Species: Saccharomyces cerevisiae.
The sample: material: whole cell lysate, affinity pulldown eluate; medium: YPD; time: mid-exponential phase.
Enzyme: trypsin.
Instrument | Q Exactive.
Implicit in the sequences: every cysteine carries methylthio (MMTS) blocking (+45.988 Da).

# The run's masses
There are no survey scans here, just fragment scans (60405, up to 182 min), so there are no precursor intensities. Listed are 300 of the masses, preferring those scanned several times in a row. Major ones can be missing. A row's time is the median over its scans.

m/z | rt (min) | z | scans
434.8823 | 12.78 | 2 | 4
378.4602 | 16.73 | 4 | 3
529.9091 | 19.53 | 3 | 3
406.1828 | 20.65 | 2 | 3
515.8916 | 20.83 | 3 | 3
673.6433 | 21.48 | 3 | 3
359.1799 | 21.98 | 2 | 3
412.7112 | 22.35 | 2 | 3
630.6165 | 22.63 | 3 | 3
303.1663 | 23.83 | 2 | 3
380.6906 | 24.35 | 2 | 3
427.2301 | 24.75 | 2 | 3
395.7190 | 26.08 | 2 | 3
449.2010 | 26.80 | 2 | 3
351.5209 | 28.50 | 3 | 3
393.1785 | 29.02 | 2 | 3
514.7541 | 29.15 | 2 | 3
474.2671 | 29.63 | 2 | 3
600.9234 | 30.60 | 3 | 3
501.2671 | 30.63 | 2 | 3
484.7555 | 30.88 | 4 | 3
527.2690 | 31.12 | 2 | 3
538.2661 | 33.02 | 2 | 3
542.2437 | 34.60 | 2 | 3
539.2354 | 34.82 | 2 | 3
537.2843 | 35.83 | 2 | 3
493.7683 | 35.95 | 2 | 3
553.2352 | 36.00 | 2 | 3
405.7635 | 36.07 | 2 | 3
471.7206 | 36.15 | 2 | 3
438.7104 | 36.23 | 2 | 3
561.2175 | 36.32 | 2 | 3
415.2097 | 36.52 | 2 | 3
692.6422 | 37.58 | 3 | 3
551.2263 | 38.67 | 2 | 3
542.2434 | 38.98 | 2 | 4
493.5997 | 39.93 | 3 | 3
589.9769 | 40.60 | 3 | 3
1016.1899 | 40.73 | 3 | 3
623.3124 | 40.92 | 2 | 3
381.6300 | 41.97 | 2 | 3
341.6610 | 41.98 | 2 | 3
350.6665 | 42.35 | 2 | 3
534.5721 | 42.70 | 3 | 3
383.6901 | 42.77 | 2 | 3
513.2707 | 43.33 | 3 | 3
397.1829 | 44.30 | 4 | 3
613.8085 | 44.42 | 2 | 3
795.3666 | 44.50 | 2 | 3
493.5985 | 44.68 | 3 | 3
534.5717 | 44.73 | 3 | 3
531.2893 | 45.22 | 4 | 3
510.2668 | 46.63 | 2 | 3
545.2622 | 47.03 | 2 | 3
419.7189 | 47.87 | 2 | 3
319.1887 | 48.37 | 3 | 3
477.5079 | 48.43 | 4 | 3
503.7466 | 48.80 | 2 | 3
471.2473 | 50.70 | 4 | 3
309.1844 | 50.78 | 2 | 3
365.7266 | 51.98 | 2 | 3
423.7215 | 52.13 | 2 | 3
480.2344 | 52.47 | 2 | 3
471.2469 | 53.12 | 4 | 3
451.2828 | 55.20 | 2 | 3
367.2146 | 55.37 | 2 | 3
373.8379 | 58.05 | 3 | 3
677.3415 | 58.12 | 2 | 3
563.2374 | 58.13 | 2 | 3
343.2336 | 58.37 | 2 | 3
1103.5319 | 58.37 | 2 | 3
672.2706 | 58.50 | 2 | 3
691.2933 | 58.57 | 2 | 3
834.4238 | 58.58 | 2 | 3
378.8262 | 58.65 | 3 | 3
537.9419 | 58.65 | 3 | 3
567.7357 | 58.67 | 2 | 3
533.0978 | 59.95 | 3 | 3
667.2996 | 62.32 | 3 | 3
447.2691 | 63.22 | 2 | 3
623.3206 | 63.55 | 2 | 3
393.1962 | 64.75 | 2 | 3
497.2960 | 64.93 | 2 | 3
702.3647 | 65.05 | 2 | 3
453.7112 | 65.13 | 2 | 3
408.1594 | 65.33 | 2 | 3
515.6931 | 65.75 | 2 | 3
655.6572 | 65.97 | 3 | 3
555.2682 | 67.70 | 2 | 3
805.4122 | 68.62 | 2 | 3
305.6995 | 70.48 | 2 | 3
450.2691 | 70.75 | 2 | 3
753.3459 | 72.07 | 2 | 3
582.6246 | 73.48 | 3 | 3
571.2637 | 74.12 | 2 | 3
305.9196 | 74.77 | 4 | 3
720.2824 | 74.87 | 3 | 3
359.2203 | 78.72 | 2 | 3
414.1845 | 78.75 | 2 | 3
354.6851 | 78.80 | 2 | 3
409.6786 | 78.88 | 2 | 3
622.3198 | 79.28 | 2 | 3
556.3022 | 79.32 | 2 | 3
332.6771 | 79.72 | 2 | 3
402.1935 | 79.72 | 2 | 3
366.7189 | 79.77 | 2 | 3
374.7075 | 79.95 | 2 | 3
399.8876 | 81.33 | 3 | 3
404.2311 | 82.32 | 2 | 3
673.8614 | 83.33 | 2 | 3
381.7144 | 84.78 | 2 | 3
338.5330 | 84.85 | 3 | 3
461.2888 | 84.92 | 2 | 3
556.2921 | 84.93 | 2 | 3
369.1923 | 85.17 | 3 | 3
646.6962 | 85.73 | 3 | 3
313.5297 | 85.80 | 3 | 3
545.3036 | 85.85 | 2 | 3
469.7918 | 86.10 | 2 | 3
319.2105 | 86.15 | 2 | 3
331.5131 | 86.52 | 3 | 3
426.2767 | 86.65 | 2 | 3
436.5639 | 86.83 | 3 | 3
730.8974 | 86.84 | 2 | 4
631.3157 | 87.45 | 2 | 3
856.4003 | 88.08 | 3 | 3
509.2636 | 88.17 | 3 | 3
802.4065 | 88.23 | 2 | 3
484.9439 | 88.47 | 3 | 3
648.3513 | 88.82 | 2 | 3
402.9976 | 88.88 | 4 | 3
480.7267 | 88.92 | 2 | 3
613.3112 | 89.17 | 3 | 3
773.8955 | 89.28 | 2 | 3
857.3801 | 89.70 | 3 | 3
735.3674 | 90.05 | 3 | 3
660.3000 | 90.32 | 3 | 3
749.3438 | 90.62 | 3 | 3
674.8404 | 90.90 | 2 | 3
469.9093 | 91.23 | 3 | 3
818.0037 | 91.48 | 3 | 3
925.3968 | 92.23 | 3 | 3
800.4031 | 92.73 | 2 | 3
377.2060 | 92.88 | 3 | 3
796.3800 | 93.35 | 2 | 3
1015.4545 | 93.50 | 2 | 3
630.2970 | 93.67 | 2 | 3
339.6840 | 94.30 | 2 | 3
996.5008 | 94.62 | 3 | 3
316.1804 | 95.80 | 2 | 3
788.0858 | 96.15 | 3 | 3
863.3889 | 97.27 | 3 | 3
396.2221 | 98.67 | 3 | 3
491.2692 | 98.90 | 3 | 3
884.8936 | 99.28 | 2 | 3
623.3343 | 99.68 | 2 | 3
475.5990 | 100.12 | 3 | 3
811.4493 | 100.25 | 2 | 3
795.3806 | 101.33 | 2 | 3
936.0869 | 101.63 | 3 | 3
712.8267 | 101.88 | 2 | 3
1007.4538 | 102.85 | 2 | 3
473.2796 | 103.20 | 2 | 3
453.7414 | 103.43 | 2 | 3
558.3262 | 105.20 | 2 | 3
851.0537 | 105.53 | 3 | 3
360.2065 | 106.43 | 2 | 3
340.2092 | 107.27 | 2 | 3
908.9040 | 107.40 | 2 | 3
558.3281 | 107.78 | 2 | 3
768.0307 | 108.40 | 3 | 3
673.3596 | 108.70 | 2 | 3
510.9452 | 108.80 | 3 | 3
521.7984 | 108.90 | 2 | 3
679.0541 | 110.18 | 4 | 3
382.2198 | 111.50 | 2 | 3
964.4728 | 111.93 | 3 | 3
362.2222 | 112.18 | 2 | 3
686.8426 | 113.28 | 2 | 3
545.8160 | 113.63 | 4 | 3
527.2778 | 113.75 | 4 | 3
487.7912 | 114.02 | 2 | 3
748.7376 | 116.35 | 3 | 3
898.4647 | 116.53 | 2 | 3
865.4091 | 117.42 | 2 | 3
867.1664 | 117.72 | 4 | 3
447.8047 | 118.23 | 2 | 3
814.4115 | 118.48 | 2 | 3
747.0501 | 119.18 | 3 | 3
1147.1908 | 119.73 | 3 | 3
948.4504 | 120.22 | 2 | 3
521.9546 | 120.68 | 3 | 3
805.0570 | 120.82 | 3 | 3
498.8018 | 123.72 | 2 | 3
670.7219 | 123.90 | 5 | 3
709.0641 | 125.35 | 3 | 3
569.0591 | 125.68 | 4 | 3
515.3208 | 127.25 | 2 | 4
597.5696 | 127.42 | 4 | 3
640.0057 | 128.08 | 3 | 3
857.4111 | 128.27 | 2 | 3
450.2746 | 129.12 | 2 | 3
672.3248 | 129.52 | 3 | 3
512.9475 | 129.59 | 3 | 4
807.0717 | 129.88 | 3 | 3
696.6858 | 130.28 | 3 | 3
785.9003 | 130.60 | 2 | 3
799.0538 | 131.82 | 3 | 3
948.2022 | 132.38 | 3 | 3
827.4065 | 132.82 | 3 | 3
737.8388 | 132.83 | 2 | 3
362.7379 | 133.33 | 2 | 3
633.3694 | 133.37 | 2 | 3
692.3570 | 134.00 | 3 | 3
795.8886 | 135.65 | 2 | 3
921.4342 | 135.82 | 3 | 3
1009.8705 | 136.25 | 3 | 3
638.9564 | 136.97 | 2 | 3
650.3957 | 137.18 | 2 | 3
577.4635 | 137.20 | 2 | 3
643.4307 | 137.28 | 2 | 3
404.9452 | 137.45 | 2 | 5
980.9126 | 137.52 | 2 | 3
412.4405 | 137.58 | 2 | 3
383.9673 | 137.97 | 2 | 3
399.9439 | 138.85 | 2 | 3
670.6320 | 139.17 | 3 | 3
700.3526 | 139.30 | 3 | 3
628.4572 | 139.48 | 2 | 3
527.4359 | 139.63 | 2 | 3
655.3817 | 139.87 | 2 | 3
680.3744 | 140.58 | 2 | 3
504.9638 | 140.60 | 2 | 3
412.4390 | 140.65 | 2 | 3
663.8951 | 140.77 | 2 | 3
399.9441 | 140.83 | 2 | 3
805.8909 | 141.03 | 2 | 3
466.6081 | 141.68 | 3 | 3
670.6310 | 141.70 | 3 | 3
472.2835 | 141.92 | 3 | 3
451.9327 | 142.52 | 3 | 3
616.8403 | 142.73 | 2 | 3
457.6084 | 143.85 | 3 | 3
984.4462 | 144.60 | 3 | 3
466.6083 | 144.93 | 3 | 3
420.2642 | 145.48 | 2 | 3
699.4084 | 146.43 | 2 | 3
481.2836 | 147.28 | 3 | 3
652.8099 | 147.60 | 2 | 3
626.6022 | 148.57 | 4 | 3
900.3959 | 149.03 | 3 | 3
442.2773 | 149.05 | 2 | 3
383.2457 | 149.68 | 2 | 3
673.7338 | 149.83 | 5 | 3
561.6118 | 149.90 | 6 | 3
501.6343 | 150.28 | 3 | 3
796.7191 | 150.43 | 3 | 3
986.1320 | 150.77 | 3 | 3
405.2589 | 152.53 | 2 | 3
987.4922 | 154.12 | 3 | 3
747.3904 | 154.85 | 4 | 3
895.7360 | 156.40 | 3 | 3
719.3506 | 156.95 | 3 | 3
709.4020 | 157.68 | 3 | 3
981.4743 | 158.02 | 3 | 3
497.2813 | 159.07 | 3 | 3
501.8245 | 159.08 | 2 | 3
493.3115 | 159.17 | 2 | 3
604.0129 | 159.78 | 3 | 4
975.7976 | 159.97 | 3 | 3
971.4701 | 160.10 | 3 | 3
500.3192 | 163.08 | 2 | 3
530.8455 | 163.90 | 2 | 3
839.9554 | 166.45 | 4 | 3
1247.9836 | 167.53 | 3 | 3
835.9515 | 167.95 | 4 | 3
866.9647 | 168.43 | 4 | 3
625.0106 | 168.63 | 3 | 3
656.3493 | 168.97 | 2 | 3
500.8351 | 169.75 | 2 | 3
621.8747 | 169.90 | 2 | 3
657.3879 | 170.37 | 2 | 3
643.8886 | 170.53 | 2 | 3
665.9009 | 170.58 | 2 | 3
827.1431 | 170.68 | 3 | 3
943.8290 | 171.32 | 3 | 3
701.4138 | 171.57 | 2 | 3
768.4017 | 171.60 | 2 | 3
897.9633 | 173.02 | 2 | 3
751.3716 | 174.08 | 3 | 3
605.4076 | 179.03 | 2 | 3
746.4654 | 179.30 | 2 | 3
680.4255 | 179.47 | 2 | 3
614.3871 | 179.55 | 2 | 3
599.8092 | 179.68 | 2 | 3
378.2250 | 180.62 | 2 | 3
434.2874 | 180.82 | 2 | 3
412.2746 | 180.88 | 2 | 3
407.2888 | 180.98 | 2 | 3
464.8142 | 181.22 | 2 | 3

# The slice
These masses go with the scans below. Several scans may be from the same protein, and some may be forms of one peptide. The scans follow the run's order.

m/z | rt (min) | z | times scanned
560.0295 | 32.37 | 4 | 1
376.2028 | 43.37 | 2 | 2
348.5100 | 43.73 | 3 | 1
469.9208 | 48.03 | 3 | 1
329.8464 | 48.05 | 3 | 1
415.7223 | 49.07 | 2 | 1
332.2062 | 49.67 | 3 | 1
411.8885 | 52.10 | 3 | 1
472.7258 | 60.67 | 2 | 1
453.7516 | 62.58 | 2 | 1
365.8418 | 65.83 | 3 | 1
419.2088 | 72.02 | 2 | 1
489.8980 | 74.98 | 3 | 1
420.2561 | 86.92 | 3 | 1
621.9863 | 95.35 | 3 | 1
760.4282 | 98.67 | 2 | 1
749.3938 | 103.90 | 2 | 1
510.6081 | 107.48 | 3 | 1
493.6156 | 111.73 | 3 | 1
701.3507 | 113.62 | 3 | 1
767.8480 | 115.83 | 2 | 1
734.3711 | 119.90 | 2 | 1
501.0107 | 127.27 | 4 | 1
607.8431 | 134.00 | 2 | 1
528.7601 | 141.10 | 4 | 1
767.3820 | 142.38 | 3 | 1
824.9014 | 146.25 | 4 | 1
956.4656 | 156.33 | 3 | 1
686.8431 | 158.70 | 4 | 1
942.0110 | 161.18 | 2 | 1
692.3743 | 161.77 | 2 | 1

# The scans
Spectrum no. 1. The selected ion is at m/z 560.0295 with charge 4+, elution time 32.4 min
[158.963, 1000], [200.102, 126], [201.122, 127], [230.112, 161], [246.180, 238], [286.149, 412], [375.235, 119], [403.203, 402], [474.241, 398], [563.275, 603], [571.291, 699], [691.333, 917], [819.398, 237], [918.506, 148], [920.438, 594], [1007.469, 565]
Proposed peptide: RPELAHSHSHAPSTGTPAGGNR
Assignment confidence: toss-up, 60%
Interpreted peaks: 403.203 -> y4 | 474.241 -> y5 | 571.291 -> y6 | 286.149 -> y6++

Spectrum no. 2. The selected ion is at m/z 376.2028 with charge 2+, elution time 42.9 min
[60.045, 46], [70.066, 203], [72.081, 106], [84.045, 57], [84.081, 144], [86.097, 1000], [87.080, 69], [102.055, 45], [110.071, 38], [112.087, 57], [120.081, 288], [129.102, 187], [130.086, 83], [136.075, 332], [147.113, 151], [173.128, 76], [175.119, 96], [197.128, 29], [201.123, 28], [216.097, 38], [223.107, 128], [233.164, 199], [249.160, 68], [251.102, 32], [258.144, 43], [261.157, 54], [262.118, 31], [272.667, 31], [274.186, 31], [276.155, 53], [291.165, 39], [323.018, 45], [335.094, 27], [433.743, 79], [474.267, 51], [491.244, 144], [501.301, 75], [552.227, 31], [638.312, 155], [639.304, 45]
Proposed peptide: YSPLGSK
Assignment confidence: likely, 65%
Interpreted peaks: 147.113 -> y1 | 291.165 -> y3 | 501.301 -> y5 | 251.102 -> b2 | 129.102 -> y1-H2O | 130.086 -> y1-NH3 | 223.107 -> a2 | 258.144 -> int(LGS) | 60.045 -> imm. S | 70.066 -> imm. P | 84.081 -> imm. K-NH3 | 86.097 -> imm. L/I | 136.075 -> imm. Y

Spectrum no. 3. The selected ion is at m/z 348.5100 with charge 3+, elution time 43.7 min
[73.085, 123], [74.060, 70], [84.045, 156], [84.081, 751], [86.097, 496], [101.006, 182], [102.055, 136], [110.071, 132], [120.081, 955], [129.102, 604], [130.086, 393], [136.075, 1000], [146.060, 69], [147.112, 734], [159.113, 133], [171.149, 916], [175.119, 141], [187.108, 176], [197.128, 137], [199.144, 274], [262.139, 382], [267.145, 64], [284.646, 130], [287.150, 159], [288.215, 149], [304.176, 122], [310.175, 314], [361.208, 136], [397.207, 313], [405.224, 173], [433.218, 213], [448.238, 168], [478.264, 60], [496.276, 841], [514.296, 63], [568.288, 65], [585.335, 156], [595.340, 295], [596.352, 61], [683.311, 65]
Proposed peptide: FREYSVDK
Assignment confidence: near certain, 99%
Interpreted peaks: 147.112 -> y1 | 74.060 -> y1++ | 262.139 -> y2 | 361.208 -> y3 | 448.238 -> y4 | 304.176 -> b2 | 433.218 -> b3 | 683.311 -> b5 | 129.102 -> y1-H2O | 130.086 -> y1-NH3 | 287.150 -> b2-NH3 | 405.224 -> a3 | 84.045 -> imm. E-H2O | 84.081 -> imm. K-NH3 | 102.055 -> imm. E | 120.081 -> imm. F | 136.075 -> imm. Y

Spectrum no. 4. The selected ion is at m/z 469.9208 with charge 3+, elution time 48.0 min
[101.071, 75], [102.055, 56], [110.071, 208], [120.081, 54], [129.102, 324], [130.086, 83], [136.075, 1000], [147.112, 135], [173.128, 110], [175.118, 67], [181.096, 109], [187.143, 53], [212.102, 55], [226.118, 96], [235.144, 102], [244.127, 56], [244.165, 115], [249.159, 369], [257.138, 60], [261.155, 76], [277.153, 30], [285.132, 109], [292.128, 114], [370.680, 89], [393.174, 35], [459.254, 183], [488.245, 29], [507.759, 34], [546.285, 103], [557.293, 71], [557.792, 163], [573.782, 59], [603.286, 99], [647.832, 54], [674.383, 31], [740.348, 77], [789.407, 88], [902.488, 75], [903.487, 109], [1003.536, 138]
Proposed peptide: LYQTLDKSPTNK
Assignment confidence: near certain, 99%
Interpreted peaks: 147.112 -> y1 | 261.155 -> y2 | 459.254 -> y4 | 546.285 -> y5 | 674.383 -> y6 | 789.407 -> y7 | 902.488 -> y8 | 1003.536 -> y9 | 647.832 -> y11++ | 277.153 -> b2 | 129.102 -> y1-H2O | 130.086 -> y1-NH3 | 244.127 -> y2-NH3 | 557.293 -> y10-H2O++ | 557.792 -> y10-NH3++ | 488.245 -> b4-H2O | 249.159 -> a2 | 292.128 -> int(YQ) | 393.174 -> int(YQT) | 101.071 -> imm. Q | 136.075 -> imm. Y

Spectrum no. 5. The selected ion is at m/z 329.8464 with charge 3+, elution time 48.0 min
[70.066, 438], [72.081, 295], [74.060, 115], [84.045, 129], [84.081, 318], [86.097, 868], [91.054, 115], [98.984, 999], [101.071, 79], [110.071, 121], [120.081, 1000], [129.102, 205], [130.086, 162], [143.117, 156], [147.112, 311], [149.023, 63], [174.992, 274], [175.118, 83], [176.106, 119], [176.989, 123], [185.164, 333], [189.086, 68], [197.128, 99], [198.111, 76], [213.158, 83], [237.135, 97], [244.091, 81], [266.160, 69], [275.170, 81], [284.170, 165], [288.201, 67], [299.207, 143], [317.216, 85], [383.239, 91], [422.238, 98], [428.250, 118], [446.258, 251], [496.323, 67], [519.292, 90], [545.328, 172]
Proposed peptide: FTDQIVHK
Assignment confidence: near certain, 99%
Interpreted peaks: 147.112 -> y1 | 74.060 -> y1++ | 284.170 -> y2 | 383.239 -> y3 | 496.323 -> y4 | 129.102 -> y1-H2O | 130.086 -> y1-NH3 | 266.160 -> y2-H2O | 72.081 -> imm. V | 84.045 -> imm. Q-NH3 | 84.081 -> imm. K-NH3 | 86.097 -> imm. L/I | 101.071 -> imm. Q | 110.071 -> imm. H | 120.081 -> imm. F

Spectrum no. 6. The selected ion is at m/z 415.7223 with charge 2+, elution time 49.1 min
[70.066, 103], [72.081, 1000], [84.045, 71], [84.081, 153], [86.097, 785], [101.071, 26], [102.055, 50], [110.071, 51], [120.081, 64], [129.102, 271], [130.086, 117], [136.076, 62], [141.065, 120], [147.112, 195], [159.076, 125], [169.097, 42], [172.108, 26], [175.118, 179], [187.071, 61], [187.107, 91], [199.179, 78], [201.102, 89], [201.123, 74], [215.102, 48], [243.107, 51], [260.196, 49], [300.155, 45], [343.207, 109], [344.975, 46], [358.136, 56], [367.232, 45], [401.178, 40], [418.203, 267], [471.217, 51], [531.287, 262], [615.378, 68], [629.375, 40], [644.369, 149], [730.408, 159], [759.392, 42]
Proposed peptide: ADLINER
Assignment confidence: toss-up, 60%
Close rivals: ADILNER (long shot, 35%)
Interpreted peaks (best match): 175.118 -> y1 | 418.203 -> y3 | 531.287 -> y4 | 644.369 -> y5 | 759.392 -> y6 | 187.071 -> b2 | 300.155 -> b3 | 401.178 -> y3-NH3 | 159.076 -> a2 | 84.045 -> imm. E-H2O | 86.097 -> imm. L/I | 102.055 -> imm. E

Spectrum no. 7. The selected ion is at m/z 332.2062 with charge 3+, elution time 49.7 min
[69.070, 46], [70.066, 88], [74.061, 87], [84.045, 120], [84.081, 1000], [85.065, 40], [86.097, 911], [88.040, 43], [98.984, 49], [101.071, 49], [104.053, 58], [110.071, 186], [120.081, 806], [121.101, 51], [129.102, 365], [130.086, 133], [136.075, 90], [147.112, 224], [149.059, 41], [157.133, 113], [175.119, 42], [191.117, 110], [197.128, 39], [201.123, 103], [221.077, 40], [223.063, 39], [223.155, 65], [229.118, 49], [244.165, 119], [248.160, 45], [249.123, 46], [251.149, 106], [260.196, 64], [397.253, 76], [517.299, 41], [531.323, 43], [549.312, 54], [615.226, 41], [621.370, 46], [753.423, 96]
Proposed peptide: KLDQLHIK
Assignment confidence: near certain, 99%
Interpreted peaks: 147.112 -> y1 | 74.061 -> y1++ | 260.196 -> y2 | 397.253 -> y3 | 753.423 -> y6 | 129.102 -> y1-H2O | 130.086 -> y1-NH3 | 621.370 -> y5-NH3 | 84.045 -> imm. Q-NH3 | 84.081 -> imm. K-NH3 | 86.097 -> imm. L/I | 88.040 -> imm. D | 101.071 -> imm. Q | 110.071 -> imm. H

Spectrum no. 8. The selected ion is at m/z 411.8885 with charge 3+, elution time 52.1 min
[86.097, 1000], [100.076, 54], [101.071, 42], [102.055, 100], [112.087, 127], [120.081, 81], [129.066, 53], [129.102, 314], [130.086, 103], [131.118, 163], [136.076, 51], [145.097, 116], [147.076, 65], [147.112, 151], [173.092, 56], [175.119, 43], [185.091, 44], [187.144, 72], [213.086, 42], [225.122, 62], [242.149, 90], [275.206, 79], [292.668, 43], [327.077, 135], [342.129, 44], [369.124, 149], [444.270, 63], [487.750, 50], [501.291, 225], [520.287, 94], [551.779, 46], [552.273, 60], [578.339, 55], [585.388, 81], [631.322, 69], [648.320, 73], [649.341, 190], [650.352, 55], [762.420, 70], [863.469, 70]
Proposed peptide: LQETLENMKK
Assignment confidence: near certain, 99%
Interpreted peaks: 147.112 -> y1 | 275.206 -> y2 | 520.287 -> y4 | 649.341 -> y5 | 762.420 -> y6 | 863.469 -> y7 | 242.149 -> b2 | 129.102 -> y1-H2O | 130.086 -> y1-NH3 | 631.322 -> y5-H2O | 487.750 -> y8-H2O++ | 551.779 -> y9-H2O++ | 552.273 -> y9-NH3++ | 225.122 -> b2-NH3 | 86.097 -> imm. L/I | 101.071 -> imm. Q | 102.055 -> imm. E

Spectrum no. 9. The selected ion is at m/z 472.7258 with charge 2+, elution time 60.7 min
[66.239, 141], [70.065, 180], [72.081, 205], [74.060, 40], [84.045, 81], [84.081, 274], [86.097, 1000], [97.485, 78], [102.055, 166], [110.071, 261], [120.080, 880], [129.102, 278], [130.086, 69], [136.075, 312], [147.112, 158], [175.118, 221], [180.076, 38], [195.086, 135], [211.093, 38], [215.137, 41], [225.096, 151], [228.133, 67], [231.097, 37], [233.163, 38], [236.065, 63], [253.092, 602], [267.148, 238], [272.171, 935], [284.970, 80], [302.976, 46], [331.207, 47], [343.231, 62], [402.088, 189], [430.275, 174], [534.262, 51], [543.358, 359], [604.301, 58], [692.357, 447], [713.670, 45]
Proposed peptide: DHCIVVGR
Assignment confidence: near certain, 99%
Interpreted peaks: 175.118 -> y1 | 331.207 -> y3 | 430.275 -> y4 | 543.358 -> y5 | 692.357 -> y6 | 253.092 -> b2 | 402.088 -> b3 | 225.096 -> a2 | 72.081 -> imm. V | 86.097 -> imm. L/I | 110.071 -> imm. H

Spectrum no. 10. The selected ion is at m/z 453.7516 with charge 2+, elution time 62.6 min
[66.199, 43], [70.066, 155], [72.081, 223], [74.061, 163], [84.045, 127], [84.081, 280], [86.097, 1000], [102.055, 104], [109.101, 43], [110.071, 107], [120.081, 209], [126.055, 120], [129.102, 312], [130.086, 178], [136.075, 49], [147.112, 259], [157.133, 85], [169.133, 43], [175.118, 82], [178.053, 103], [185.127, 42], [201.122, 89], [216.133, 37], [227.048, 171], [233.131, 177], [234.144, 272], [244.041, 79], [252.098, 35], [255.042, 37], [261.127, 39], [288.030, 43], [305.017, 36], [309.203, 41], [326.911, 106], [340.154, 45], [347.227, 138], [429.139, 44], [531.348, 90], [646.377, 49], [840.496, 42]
Proposed peptide: M[Oxidation]ILDATVK
Assignment confidence: very likely, 90%
Interpreted peaks: 147.112 -> y1 | 347.227 -> y3 | 646.377 -> y6 | 261.127 -> b2 | 129.102 -> y1-H2O | 130.086 -> y1-NH3 | 201.122 -> y4-NH3++ | 233.131 -> a2 | 72.081 -> imm. V | 74.061 -> imm. T | 84.081 -> imm. K-NH3 | 86.097 -> imm. L/I

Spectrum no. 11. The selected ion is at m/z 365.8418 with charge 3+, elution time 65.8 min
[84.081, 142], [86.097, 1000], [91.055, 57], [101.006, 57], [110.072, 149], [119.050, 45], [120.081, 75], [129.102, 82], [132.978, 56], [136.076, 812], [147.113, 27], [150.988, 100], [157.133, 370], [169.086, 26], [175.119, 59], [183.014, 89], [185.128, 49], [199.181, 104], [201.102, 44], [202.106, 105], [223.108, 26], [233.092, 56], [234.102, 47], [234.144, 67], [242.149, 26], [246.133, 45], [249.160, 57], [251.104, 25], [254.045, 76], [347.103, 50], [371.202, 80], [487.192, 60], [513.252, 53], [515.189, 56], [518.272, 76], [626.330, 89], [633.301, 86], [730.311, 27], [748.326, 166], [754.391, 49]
Proposed peptide: ALYDDFHSK
Assignment confidence: near certain, 99%
Interpreted peaks: 147.113 -> y1 | 234.144 -> y2 | 371.202 -> y3 | 518.272 -> y4 | 633.301 -> y5 | 748.326 -> y6 | 185.128 -> b2 | 129.102 -> y1-H2O | 730.311 -> y6-H2O | 157.133 -> a2 | 487.192 -> int(DFHS) | 515.189 -> int(DDFH) | 84.081 -> imm. K-NH3 | 86.097 -> imm. L/I | 110.072 -> imm. H | 120.081 -> imm. F | 136.076 -> imm. Y

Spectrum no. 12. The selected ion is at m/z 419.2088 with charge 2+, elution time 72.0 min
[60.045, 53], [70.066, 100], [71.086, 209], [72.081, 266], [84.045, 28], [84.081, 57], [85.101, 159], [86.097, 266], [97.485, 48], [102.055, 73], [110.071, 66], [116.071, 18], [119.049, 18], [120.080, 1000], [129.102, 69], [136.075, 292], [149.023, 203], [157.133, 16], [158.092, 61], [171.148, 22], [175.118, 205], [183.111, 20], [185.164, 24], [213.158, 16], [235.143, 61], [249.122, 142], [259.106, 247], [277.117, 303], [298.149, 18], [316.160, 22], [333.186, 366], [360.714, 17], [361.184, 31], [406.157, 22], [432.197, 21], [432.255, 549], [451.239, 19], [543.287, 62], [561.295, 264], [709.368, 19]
Proposed peptide: [Acetyl]-SFEVGTR
Assignment confidence: near certain, 99%
Interpreted peaks: 175.118 -> y1 | 333.186 -> y3 | 432.255 -> y4 | 561.295 -> y5 | 277.117 -> b2 | 406.157 -> b3 | 158.092 -> y1-NH3 | 316.160 -> y3-NH3 | 543.287 -> y5-H2O | 259.106 -> b2-H2O | 102.055 -> a1 | 249.122 -> a2 | 60.045 -> imm. S | 72.081 -> imm. V | 84.045 -> imm. E-H2O | 120.080 -> imm. F

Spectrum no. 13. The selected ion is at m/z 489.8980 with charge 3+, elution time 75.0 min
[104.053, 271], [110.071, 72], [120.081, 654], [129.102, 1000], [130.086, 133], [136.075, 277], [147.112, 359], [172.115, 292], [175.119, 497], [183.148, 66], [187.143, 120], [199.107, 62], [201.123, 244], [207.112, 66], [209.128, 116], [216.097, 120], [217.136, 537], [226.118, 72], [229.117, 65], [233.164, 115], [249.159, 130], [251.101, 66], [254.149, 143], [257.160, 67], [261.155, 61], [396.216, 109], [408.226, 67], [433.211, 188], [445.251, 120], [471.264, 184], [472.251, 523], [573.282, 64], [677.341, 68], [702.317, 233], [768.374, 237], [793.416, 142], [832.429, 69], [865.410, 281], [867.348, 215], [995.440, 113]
Proposed peptide: MIDIKDNDDFNK
Assignment confidence: very likely, 90%
Interpreted peaks: 147.112 -> y1 | 261.155 -> y2 | 408.226 -> y3 | 867.348 -> y7 | 995.440 -> y8 | 129.102 -> y1-H2O | 130.086 -> y1-NH3 | 217.136 -> a2 | 104.053 -> imm. M | 120.081 -> imm. F

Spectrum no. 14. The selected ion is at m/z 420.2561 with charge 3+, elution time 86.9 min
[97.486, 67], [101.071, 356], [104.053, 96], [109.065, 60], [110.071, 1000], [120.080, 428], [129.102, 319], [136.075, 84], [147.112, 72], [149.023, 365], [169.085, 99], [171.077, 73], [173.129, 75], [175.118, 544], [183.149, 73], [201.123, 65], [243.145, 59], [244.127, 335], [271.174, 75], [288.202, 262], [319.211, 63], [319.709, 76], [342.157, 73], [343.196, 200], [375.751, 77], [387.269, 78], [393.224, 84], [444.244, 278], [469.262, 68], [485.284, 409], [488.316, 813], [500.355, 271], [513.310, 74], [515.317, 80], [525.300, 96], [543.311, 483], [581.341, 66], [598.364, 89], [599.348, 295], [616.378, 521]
Proposed peptide: KDTVVVQSLIR at M+1
Assignment confidence: near certain, 98%
Interpreted peaks: 175.118 -> y1 | 288.202 -> y2 | 488.316 -> y4 | 616.378 -> y5 | 244.127 -> b2 | 444.244 -> b4 | 543.311 -> b5 | 271.174 -> y2-NH3 | 598.364 -> y5-H2O | 599.348 -> y5-NH3 | 525.300 -> b5-H2O | 515.317 -> a5 | 173.129 -> int(TV-CO) | 201.123 -> int(TV) | 101.071 -> imm. Q

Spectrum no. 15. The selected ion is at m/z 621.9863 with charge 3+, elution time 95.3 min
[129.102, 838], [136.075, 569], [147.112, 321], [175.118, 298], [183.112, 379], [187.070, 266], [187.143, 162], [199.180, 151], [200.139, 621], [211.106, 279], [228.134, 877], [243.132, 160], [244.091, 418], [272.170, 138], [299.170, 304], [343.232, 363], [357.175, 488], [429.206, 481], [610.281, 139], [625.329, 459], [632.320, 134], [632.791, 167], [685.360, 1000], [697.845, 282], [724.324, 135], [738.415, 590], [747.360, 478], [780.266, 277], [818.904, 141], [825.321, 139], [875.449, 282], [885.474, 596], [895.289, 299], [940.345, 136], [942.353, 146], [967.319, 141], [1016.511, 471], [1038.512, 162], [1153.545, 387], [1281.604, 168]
Proposed peptide: LNELIQDYKDENLTR
Assignment confidence: near certain, 99%
Interpreted peaks: 175.118 -> y1 | 747.360 -> y6 | 875.449 -> y7 | 1038.512 -> y8 | 1153.545 -> y9 | 1281.604 -> y10 | 697.845 -> y11++ | 818.904 -> y13++ | 228.134 -> b2 | 357.175 -> b3 | 632.791 -> y10-NH3++ | 211.106 -> b2-NH3 | 200.139 -> a2 | 136.075 -> imm. Y

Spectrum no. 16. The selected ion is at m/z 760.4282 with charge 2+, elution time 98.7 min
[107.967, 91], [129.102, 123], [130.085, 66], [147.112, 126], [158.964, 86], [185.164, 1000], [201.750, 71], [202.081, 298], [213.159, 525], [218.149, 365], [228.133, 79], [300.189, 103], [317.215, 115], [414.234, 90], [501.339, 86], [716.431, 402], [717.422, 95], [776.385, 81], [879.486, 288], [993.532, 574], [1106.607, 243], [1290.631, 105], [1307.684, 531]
Proposed peptide: IVSNLNYSQALVAK
Assignment confidence: near certain, 99%
Interpreted peaks: 147.112 -> y1 | 218.149 -> y2 | 317.215 -> y3 | 501.339 -> y5 | 716.431 -> y7 | 879.486 -> y8 | 993.532 -> y9 | 1106.607 -> y10 | 1307.684 -> y12 | 213.159 -> b2 | 300.189 -> b3 | 414.234 -> b4 | 129.102 -> y1-H2O | 130.085 -> y1-NH3 | 185.164 -> a2 | 202.081 -> int(SN) | 228.133 -> int(NL)

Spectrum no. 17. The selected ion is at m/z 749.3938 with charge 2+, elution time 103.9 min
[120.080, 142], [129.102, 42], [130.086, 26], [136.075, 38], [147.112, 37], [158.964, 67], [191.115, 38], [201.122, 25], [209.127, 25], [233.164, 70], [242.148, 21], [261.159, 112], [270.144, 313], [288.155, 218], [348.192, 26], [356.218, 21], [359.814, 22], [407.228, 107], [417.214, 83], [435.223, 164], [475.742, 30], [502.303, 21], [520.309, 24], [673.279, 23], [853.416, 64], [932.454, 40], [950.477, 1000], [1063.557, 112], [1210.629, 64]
Proposed peptide: SSLFLPSGSSSTSLK
Assignment confidence: very likely, 90%
Interpreted peaks: 147.112 -> y1 | 950.477 -> y10 | 475.742 -> y10++ | 1063.557 -> y11 | 1210.629 -> y12 | 288.155 -> b3 | 435.223 -> b4 | 129.102 -> y1-H2O | 130.086 -> y1-NH3 | 270.144 -> b3-H2O | 417.214 -> b4-H2O | 407.228 -> a4 | 201.122 -> int(SL) | 233.164 -> int(LF-CO) | 261.159 -> int(LF) | 348.192 -> int(SLF) | 120.080 -> imm. F

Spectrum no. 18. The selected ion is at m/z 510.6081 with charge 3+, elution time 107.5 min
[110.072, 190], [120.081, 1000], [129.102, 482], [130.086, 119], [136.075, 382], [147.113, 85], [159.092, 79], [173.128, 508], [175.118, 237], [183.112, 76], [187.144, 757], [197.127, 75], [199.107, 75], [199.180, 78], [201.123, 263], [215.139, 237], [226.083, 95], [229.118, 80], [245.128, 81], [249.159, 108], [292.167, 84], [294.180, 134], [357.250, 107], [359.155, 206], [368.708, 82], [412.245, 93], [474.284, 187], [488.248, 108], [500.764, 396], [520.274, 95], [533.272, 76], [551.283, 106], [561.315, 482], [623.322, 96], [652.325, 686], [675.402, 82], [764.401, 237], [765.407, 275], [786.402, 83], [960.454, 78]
Proposed peptide: LYKDPFITEQFK at M+1
Assignment confidence: near certain, 99%
Interpreted peaks: 147.113 -> y1 | 294.180 -> y2 | 551.283 -> y4 | 652.325 -> y5 | 765.407 -> y6 | 520.274 -> b4 | 764.401 -> b6 | 129.102 -> y1-H2O | 130.086 -> y1-NH3 | 533.272 -> y4-H2O | 249.159 -> a2 | 359.155 -> int(TEQ) | 488.248 -> int(KDPF) | 120.081 -> imm. F | 136.075 -> imm. Y

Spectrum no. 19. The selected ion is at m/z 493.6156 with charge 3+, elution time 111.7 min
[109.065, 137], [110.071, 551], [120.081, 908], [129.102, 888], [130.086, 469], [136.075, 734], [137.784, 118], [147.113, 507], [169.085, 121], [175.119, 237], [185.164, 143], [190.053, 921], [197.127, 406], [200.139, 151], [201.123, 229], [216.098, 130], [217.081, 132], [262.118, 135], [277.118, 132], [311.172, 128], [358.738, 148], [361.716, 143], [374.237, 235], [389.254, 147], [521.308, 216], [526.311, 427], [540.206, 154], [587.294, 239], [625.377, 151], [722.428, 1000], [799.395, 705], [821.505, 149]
Proposed peptide: QSLLSEVPVHTLR
Assignment confidence: near certain, 99%
Interpreted peaks: 175.119 -> y1 | 389.254 -> y3 | 526.311 -> y4 | 625.377 -> y5 | 722.428 -> y6 | 361.716 -> y6++ | 821.505 -> y7 | 216.098 -> b2 | 311.172 -> b3-H2O | 110.071 -> imm. H

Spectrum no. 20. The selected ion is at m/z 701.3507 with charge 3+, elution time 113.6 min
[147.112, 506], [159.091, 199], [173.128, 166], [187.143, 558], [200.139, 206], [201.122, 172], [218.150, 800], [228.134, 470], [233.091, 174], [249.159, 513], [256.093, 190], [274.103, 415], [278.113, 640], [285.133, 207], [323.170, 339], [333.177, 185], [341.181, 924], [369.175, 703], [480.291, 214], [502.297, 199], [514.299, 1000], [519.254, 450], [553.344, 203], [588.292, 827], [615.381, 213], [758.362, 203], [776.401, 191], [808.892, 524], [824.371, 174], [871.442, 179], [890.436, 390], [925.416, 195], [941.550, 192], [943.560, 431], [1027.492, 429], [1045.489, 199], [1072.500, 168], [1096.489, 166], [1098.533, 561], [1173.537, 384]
Proposed peptide: EGSLVYNLQAHNASVWDAK
Assignment confidence: near certain, 99%
Interpreted peaks: 147.112 -> y1 | 218.150 -> y2 | 333.177 -> y3 | 519.254 -> y4 | 776.401 -> y7 | 890.436 -> y8 | 1027.492 -> y9 | 1098.533 -> y10 | 808.892 -> y14++ | 274.103 -> b3 | 200.139 -> y2-H2O | 201.122 -> y2-NH3 | 256.093 -> b3-H2O | 369.175 -> b4-H2O | 159.091 -> imm. W

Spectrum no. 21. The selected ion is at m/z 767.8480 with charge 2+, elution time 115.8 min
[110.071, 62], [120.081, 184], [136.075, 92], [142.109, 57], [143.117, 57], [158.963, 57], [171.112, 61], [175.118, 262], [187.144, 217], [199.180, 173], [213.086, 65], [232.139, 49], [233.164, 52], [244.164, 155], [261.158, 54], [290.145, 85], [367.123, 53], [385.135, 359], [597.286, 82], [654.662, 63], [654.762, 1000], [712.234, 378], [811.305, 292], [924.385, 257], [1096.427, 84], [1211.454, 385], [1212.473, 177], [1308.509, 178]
Proposed peptide: LLPN[Deamidated]GDIVSCGEDR
Assignment confidence: very likely, 90%
Interpreted peaks: 175.118 -> y1 | 290.145 -> y2 | 712.234 -> y6 | 811.305 -> y7 | 924.385 -> y8 | 1096.427 -> y10 | 1211.454 -> y11 | 1308.509 -> y12 | 654.762 -> y12++ | 199.180 -> a2 | 213.086 -> int(PN[Deamidated]) | 385.135 -> int(PN[Deamidated]GD) | 597.286 -> int(PN[Deamidated]GDIV)

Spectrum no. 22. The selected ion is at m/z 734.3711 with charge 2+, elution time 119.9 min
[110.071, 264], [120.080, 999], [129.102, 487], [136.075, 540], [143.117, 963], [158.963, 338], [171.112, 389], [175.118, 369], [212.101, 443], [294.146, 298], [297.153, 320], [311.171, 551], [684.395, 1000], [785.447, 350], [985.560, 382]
Proposed peptide: GICYSLTPAQLQK
Assignment confidence: very likely, 90%
Interpreted peaks: 684.395 -> y6 | 785.447 -> y7 | 985.560 -> y9 | 171.112 -> b2 | 129.102 -> y1-H2O | 143.117 -> a2 | 297.153 -> int(PAQ) | 136.075 -> imm. Y

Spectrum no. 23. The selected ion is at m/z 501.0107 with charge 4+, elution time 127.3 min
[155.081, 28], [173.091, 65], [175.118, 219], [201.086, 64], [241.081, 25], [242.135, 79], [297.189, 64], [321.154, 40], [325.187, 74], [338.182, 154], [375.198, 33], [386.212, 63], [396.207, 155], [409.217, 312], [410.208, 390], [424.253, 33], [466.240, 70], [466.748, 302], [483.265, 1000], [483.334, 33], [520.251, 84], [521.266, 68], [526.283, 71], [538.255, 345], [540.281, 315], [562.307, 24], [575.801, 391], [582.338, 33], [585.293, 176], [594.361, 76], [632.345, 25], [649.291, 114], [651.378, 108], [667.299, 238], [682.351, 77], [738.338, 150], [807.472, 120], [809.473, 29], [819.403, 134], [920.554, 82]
Proposed peptide: RGELEPHLFAIAEEAYR
Assignment confidence: near certain, 99%
Interpreted peaks: 175.118 -> y1 | 338.182 -> y2 | 409.217 -> y3 | 538.255 -> y4 | 667.299 -> y5 | 738.338 -> y6 | 585.293 -> b5 | 682.351 -> b6 | 819.403 -> b7 | 410.208 -> b7++ | 466.748 -> b8++ | 540.281 -> b9++ | 575.801 -> b10++ | 632.345 -> b11++ | 321.154 -> y2-NH3 | 520.251 -> y4-H2O | 649.291 -> y5-H2O | 173.091 -> int(AE-CO) | 201.086 -> int(AE)

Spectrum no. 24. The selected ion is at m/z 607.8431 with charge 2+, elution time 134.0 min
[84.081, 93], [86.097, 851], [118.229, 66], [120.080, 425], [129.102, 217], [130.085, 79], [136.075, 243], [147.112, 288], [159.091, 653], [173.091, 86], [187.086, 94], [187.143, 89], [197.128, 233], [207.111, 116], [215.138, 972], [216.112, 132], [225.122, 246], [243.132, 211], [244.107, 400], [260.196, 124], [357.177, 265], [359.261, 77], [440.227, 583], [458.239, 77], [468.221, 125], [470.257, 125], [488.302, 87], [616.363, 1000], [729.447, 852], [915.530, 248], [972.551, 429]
Proposed peptide: ELGWIGAEVIK
Assignment confidence: near certain, 99%
Interpreted peaks: 147.112 -> y1 | 260.196 -> y2 | 359.261 -> y3 | 488.302 -> y4 | 616.363 -> y6 | 729.447 -> y7 | 915.530 -> y8 | 972.551 -> y9 | 243.132 -> b2 | 129.102 -> y1-H2O | 130.085 -> y1-NH3 | 225.122 -> b2-H2O | 468.221 -> b4-H2O | 215.138 -> a2 | 216.112 -> int(GW-CO) | 244.107 -> int(GW) | 357.177 -> int(GAEV) | 84.081 -> imm. K-NH3 | 86.097 -> imm. L/I | 159.091 -> imm. W

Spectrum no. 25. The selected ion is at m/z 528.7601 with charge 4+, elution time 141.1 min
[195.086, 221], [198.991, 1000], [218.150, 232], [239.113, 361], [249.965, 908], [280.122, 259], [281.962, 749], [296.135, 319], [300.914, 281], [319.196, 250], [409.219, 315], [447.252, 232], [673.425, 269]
Proposed peptide: THGLTDGTECLQHLIQTAK
Assignment confidence: very likely, 90%
Interpreted peaks: 218.150 -> y2 | 319.196 -> y3 | 447.252 -> y4 | 673.425 -> y6 | 239.113 -> b2 | 296.135 -> b3 | 409.219 -> b4

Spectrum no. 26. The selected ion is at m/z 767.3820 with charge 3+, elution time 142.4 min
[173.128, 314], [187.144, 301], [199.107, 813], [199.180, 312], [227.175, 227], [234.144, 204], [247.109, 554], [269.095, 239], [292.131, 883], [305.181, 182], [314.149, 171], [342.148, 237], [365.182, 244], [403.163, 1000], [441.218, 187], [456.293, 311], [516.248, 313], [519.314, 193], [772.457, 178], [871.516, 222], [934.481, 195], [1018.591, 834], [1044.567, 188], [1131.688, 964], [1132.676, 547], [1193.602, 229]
Proposed peptide: unknown

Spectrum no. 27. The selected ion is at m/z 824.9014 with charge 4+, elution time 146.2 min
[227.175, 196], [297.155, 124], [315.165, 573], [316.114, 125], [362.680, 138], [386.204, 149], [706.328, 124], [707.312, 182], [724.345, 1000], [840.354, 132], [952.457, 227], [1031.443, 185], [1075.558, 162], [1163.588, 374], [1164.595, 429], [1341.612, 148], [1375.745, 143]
Proposed peptide: unknown

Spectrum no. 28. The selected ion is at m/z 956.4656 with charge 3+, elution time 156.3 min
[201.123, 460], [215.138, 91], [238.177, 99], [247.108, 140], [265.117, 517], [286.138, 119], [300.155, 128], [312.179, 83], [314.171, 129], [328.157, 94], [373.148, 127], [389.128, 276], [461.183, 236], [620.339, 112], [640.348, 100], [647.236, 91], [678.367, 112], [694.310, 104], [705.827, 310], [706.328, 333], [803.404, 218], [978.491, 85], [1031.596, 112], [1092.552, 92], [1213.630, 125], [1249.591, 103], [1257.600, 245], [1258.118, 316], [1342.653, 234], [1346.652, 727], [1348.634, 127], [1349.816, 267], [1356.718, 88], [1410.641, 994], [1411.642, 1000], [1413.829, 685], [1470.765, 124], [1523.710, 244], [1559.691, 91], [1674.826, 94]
Proposed peptide: SLTDGDINNVVDVLPSFEM[Oxidation]YNTLHR at M+2
Assignment confidence: very likely, 90%
Interpreted peaks: 312.179 -> y2 | 640.348 -> y5 | 803.404 -> y6 | 1410.641 -> y11 | 705.827 -> y11++ | 1523.710 -> y12 | 201.123 -> b2 | 1342.653 -> b13 | 1249.591 -> y10-CH4SO | 1346.652 -> y11-CH4SO | 286.138 -> int(GDI) | 314.171 -> int(VVD) | 389.128 -> int(TDGD) | 706.328 -> y11++ 13C | 1411.642 -> y11 13C

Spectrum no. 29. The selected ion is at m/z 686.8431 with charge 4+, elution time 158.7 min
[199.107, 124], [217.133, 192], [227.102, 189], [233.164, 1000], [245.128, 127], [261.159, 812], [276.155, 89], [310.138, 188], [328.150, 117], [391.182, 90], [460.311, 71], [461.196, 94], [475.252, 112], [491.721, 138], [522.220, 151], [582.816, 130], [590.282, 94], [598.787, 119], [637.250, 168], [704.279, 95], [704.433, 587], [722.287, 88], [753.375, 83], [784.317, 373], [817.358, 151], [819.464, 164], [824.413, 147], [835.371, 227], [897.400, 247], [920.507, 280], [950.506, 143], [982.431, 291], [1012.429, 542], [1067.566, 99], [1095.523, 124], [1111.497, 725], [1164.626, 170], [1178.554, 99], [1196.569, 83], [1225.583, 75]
Proposed peptide: GHEHSSSIFITPETGPFTDPFSLIK
Assignment confidence: near certain, 99%
Interpreted peaks: 460.311 -> y4 | 704.433 -> y6 | 819.464 -> y7 | 920.507 -> y8 | 1067.566 -> y9 | 1164.626 -> y10 | 582.816 -> y10++ | 722.287 -> b7 | 835.371 -> b8 | 982.431 -> b9 | 491.721 -> b9++ | 328.150 -> b9+++ | 1095.523 -> b10 | 1196.569 -> b11 | 598.787 -> b11++ | 704.279 -> b7-H2O | 817.358 -> b8-H2O | 1178.554 -> b11-H2O
Probably mixed in: FLVDIFDMDEK (2+, m/z 686.33): 261.159 -> b2 | 276.155 -> y2 | 391.182 -> y3 | 475.252 -> b4 | 522.220 -> y4 | 637.250 -> y5 | 784.317 -> y6 | 897.400 -> y7 | 1012.429 -> y8 | 1111.497 -> y9

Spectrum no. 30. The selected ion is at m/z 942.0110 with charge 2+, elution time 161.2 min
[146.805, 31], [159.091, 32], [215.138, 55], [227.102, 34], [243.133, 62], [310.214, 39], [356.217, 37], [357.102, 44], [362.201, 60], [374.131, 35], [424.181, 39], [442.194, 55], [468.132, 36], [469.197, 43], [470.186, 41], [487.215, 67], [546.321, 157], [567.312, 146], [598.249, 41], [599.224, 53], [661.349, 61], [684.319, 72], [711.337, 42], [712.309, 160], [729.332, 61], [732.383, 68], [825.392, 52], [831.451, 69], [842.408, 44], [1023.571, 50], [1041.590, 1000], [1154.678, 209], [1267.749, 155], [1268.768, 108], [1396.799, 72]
Proposed peptide: GNSDLELLPIVADAINTK
Assignment confidence: near certain, 98%
Interpreted peaks: 362.201 -> y3 | 546.321 -> y5 | 661.349 -> y6 | 732.383 -> y7 | 831.451 -> y8 | 1041.590 -> y10 | 1154.678 -> y11 | 1267.749 -> y12 | 1396.799 -> y13 | 374.131 -> b4 | 487.215 -> b5 | 729.332 -> b7 | 1023.571 -> y10-H2O | 357.102 -> b4-NH3 | 469.197 -> b5-H2O | 470.186 -> b5-NH3 | 598.249 -> b6-H2O | 599.224 -> b6-NH3 | 711.337 -> b7-H2O | 712.309 -> b7-NH3 | 825.392 -> b8-NH3 | 215.138 -> int(LE-CO) | 243.133 -> int(LE) | 310.214 -> int(PIV) | 356.217 -> int(LEL) | 567.312 -> int(PIVADA)

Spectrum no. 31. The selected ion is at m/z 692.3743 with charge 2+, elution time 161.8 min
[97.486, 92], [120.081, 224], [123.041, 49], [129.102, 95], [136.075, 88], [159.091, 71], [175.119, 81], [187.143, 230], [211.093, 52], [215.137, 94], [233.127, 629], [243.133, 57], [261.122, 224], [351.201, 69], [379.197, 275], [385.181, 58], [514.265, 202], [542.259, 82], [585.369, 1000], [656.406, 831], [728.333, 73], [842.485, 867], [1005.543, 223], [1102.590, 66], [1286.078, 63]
Proposed peptide: [Gln->pyro-Glu]-QGLPYWAPSLLR
Assignment confidence: near certain, 99%
Interpreted peaks: 175.119 -> y1 | 585.369 -> y5 | 656.406 -> y6 | 842.485 -> y7 | 1005.543 -> y8 | 1102.590 -> y9 | 379.197 -> b4 | 542.259 -> b5 | 728.333 -> b6 | 351.201 -> a4 | 514.265 -> a5 | 233.127 -> int(PY-CO) | 261.122 -> int(PY) | 136.075 -> imm. Y | 159.091 -> imm. W

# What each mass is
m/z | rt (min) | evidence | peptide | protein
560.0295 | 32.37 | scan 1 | RPELAHSHSHAPSTGTPAGGNR (uncertain) | BUL1, if the peptide is right
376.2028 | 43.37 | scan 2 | YSPLGSK (uncertain) | PEP1, if the peptide is right
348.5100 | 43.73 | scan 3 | FREYSVDK | NOP9
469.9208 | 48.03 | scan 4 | LYQTLDKSPTNK | MYO2
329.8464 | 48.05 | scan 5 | FTDQIVHK | BUL1
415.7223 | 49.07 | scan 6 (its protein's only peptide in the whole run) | ADLINER (I or L uncertain) | BNI4 (or a close relative) (rests on one peptide)
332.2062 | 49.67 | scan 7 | KLDQLHIK | BUL1
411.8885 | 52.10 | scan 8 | LQETLENMKK | MYO2
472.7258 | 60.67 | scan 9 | DHCIVVGR | NOP1
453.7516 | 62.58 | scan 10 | M[Oxidation]ILDATVK | MYO2
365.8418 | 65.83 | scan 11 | ALYDDFHSK | BUL1
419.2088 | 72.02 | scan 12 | [Acetyl]-SFEVGTR | MYO2
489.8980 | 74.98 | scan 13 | MIDIKDNDDFNK | NOP9
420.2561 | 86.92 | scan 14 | KDTVVVQSLIR at M+1 | MYO2
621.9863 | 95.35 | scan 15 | LNELIQDYKDENLTR | CRM2
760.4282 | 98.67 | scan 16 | IVSNLNYSQALVAK | MYO2
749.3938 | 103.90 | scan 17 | SSLFLPSGSSSTSLK | BUL1
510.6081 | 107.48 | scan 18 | LYKDPFITEQFK at M+1 | CRM2
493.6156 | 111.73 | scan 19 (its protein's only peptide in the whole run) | QSLLSEVPVHTLR | MTC4 (rests on one peptide)
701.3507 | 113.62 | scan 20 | EGSLVYNLQAHNASVWDAK | DOA1
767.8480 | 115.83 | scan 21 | LLPN[Deamidated]GDIVSCGEDR | DOA1
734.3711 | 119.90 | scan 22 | GICYSLTPAQLQK | MYO2
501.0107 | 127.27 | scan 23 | RGELEPHLFAIAEEAYR | MYO2
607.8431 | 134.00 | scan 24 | ELGWIGAEVIK | MYO2
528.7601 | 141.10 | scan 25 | THGLTDGTECLQHLIQTAK | MYO2
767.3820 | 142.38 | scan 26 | no label | -
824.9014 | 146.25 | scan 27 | no label | -
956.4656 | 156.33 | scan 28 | SLTDGDINNVVDVLPSFEM[Oxidation]YNTLHR at M+2 | BUL1
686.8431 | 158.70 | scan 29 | GHEHSSSIFITPETGPFTDPFSLIK | MYO2
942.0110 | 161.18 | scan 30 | GNSDLELLPIVADAINTK | DOA1
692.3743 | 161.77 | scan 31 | [Gln->pyro-Glu]-QGLPYWAPSLLR | BUL1

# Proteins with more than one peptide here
- Scans 3 and 13: 2 peptides of Nucleolar protein 9 (NOP9, P47077). These scans cover residues 239-250 and 291-298 of its 666 residues.
- Scans 4, 8, 10, 12, 14, 16, 22, 23, 24, 25 and 29: 11 peptides of Myosin-2 (MYO2, P19524). These scans cover residues 2-8, 15-25, 133-149, 395-408, 538-549, 747-754, 905-915, 981-990, 1426-1444, 1461-1473 and 1514-1538 of its 1574 residues.
- Scans 5, 7, 11, 17, 28 and 31: 6 peptides of Ubiquitin ligase-binding protein BUL1 (BUL1, P48524). These scans cover residues 118-142, 558-565, 668-679, 771-779 and 886-908 of its 976 residues. Scan 1 may belong here too.
- Scans 15 and 18: 2 peptides of Homeostatic regulator of DAG (CRM2, Q12275). These scans cover residues 17-31 and 1453-1464 of its 1648 residues.
- Scans 20, 21 and 30: 3 peptides of Protein DOA1 (DOA1, P36037). These scans cover residues 126-144, 228-241 and 636-653 of its 715 residues.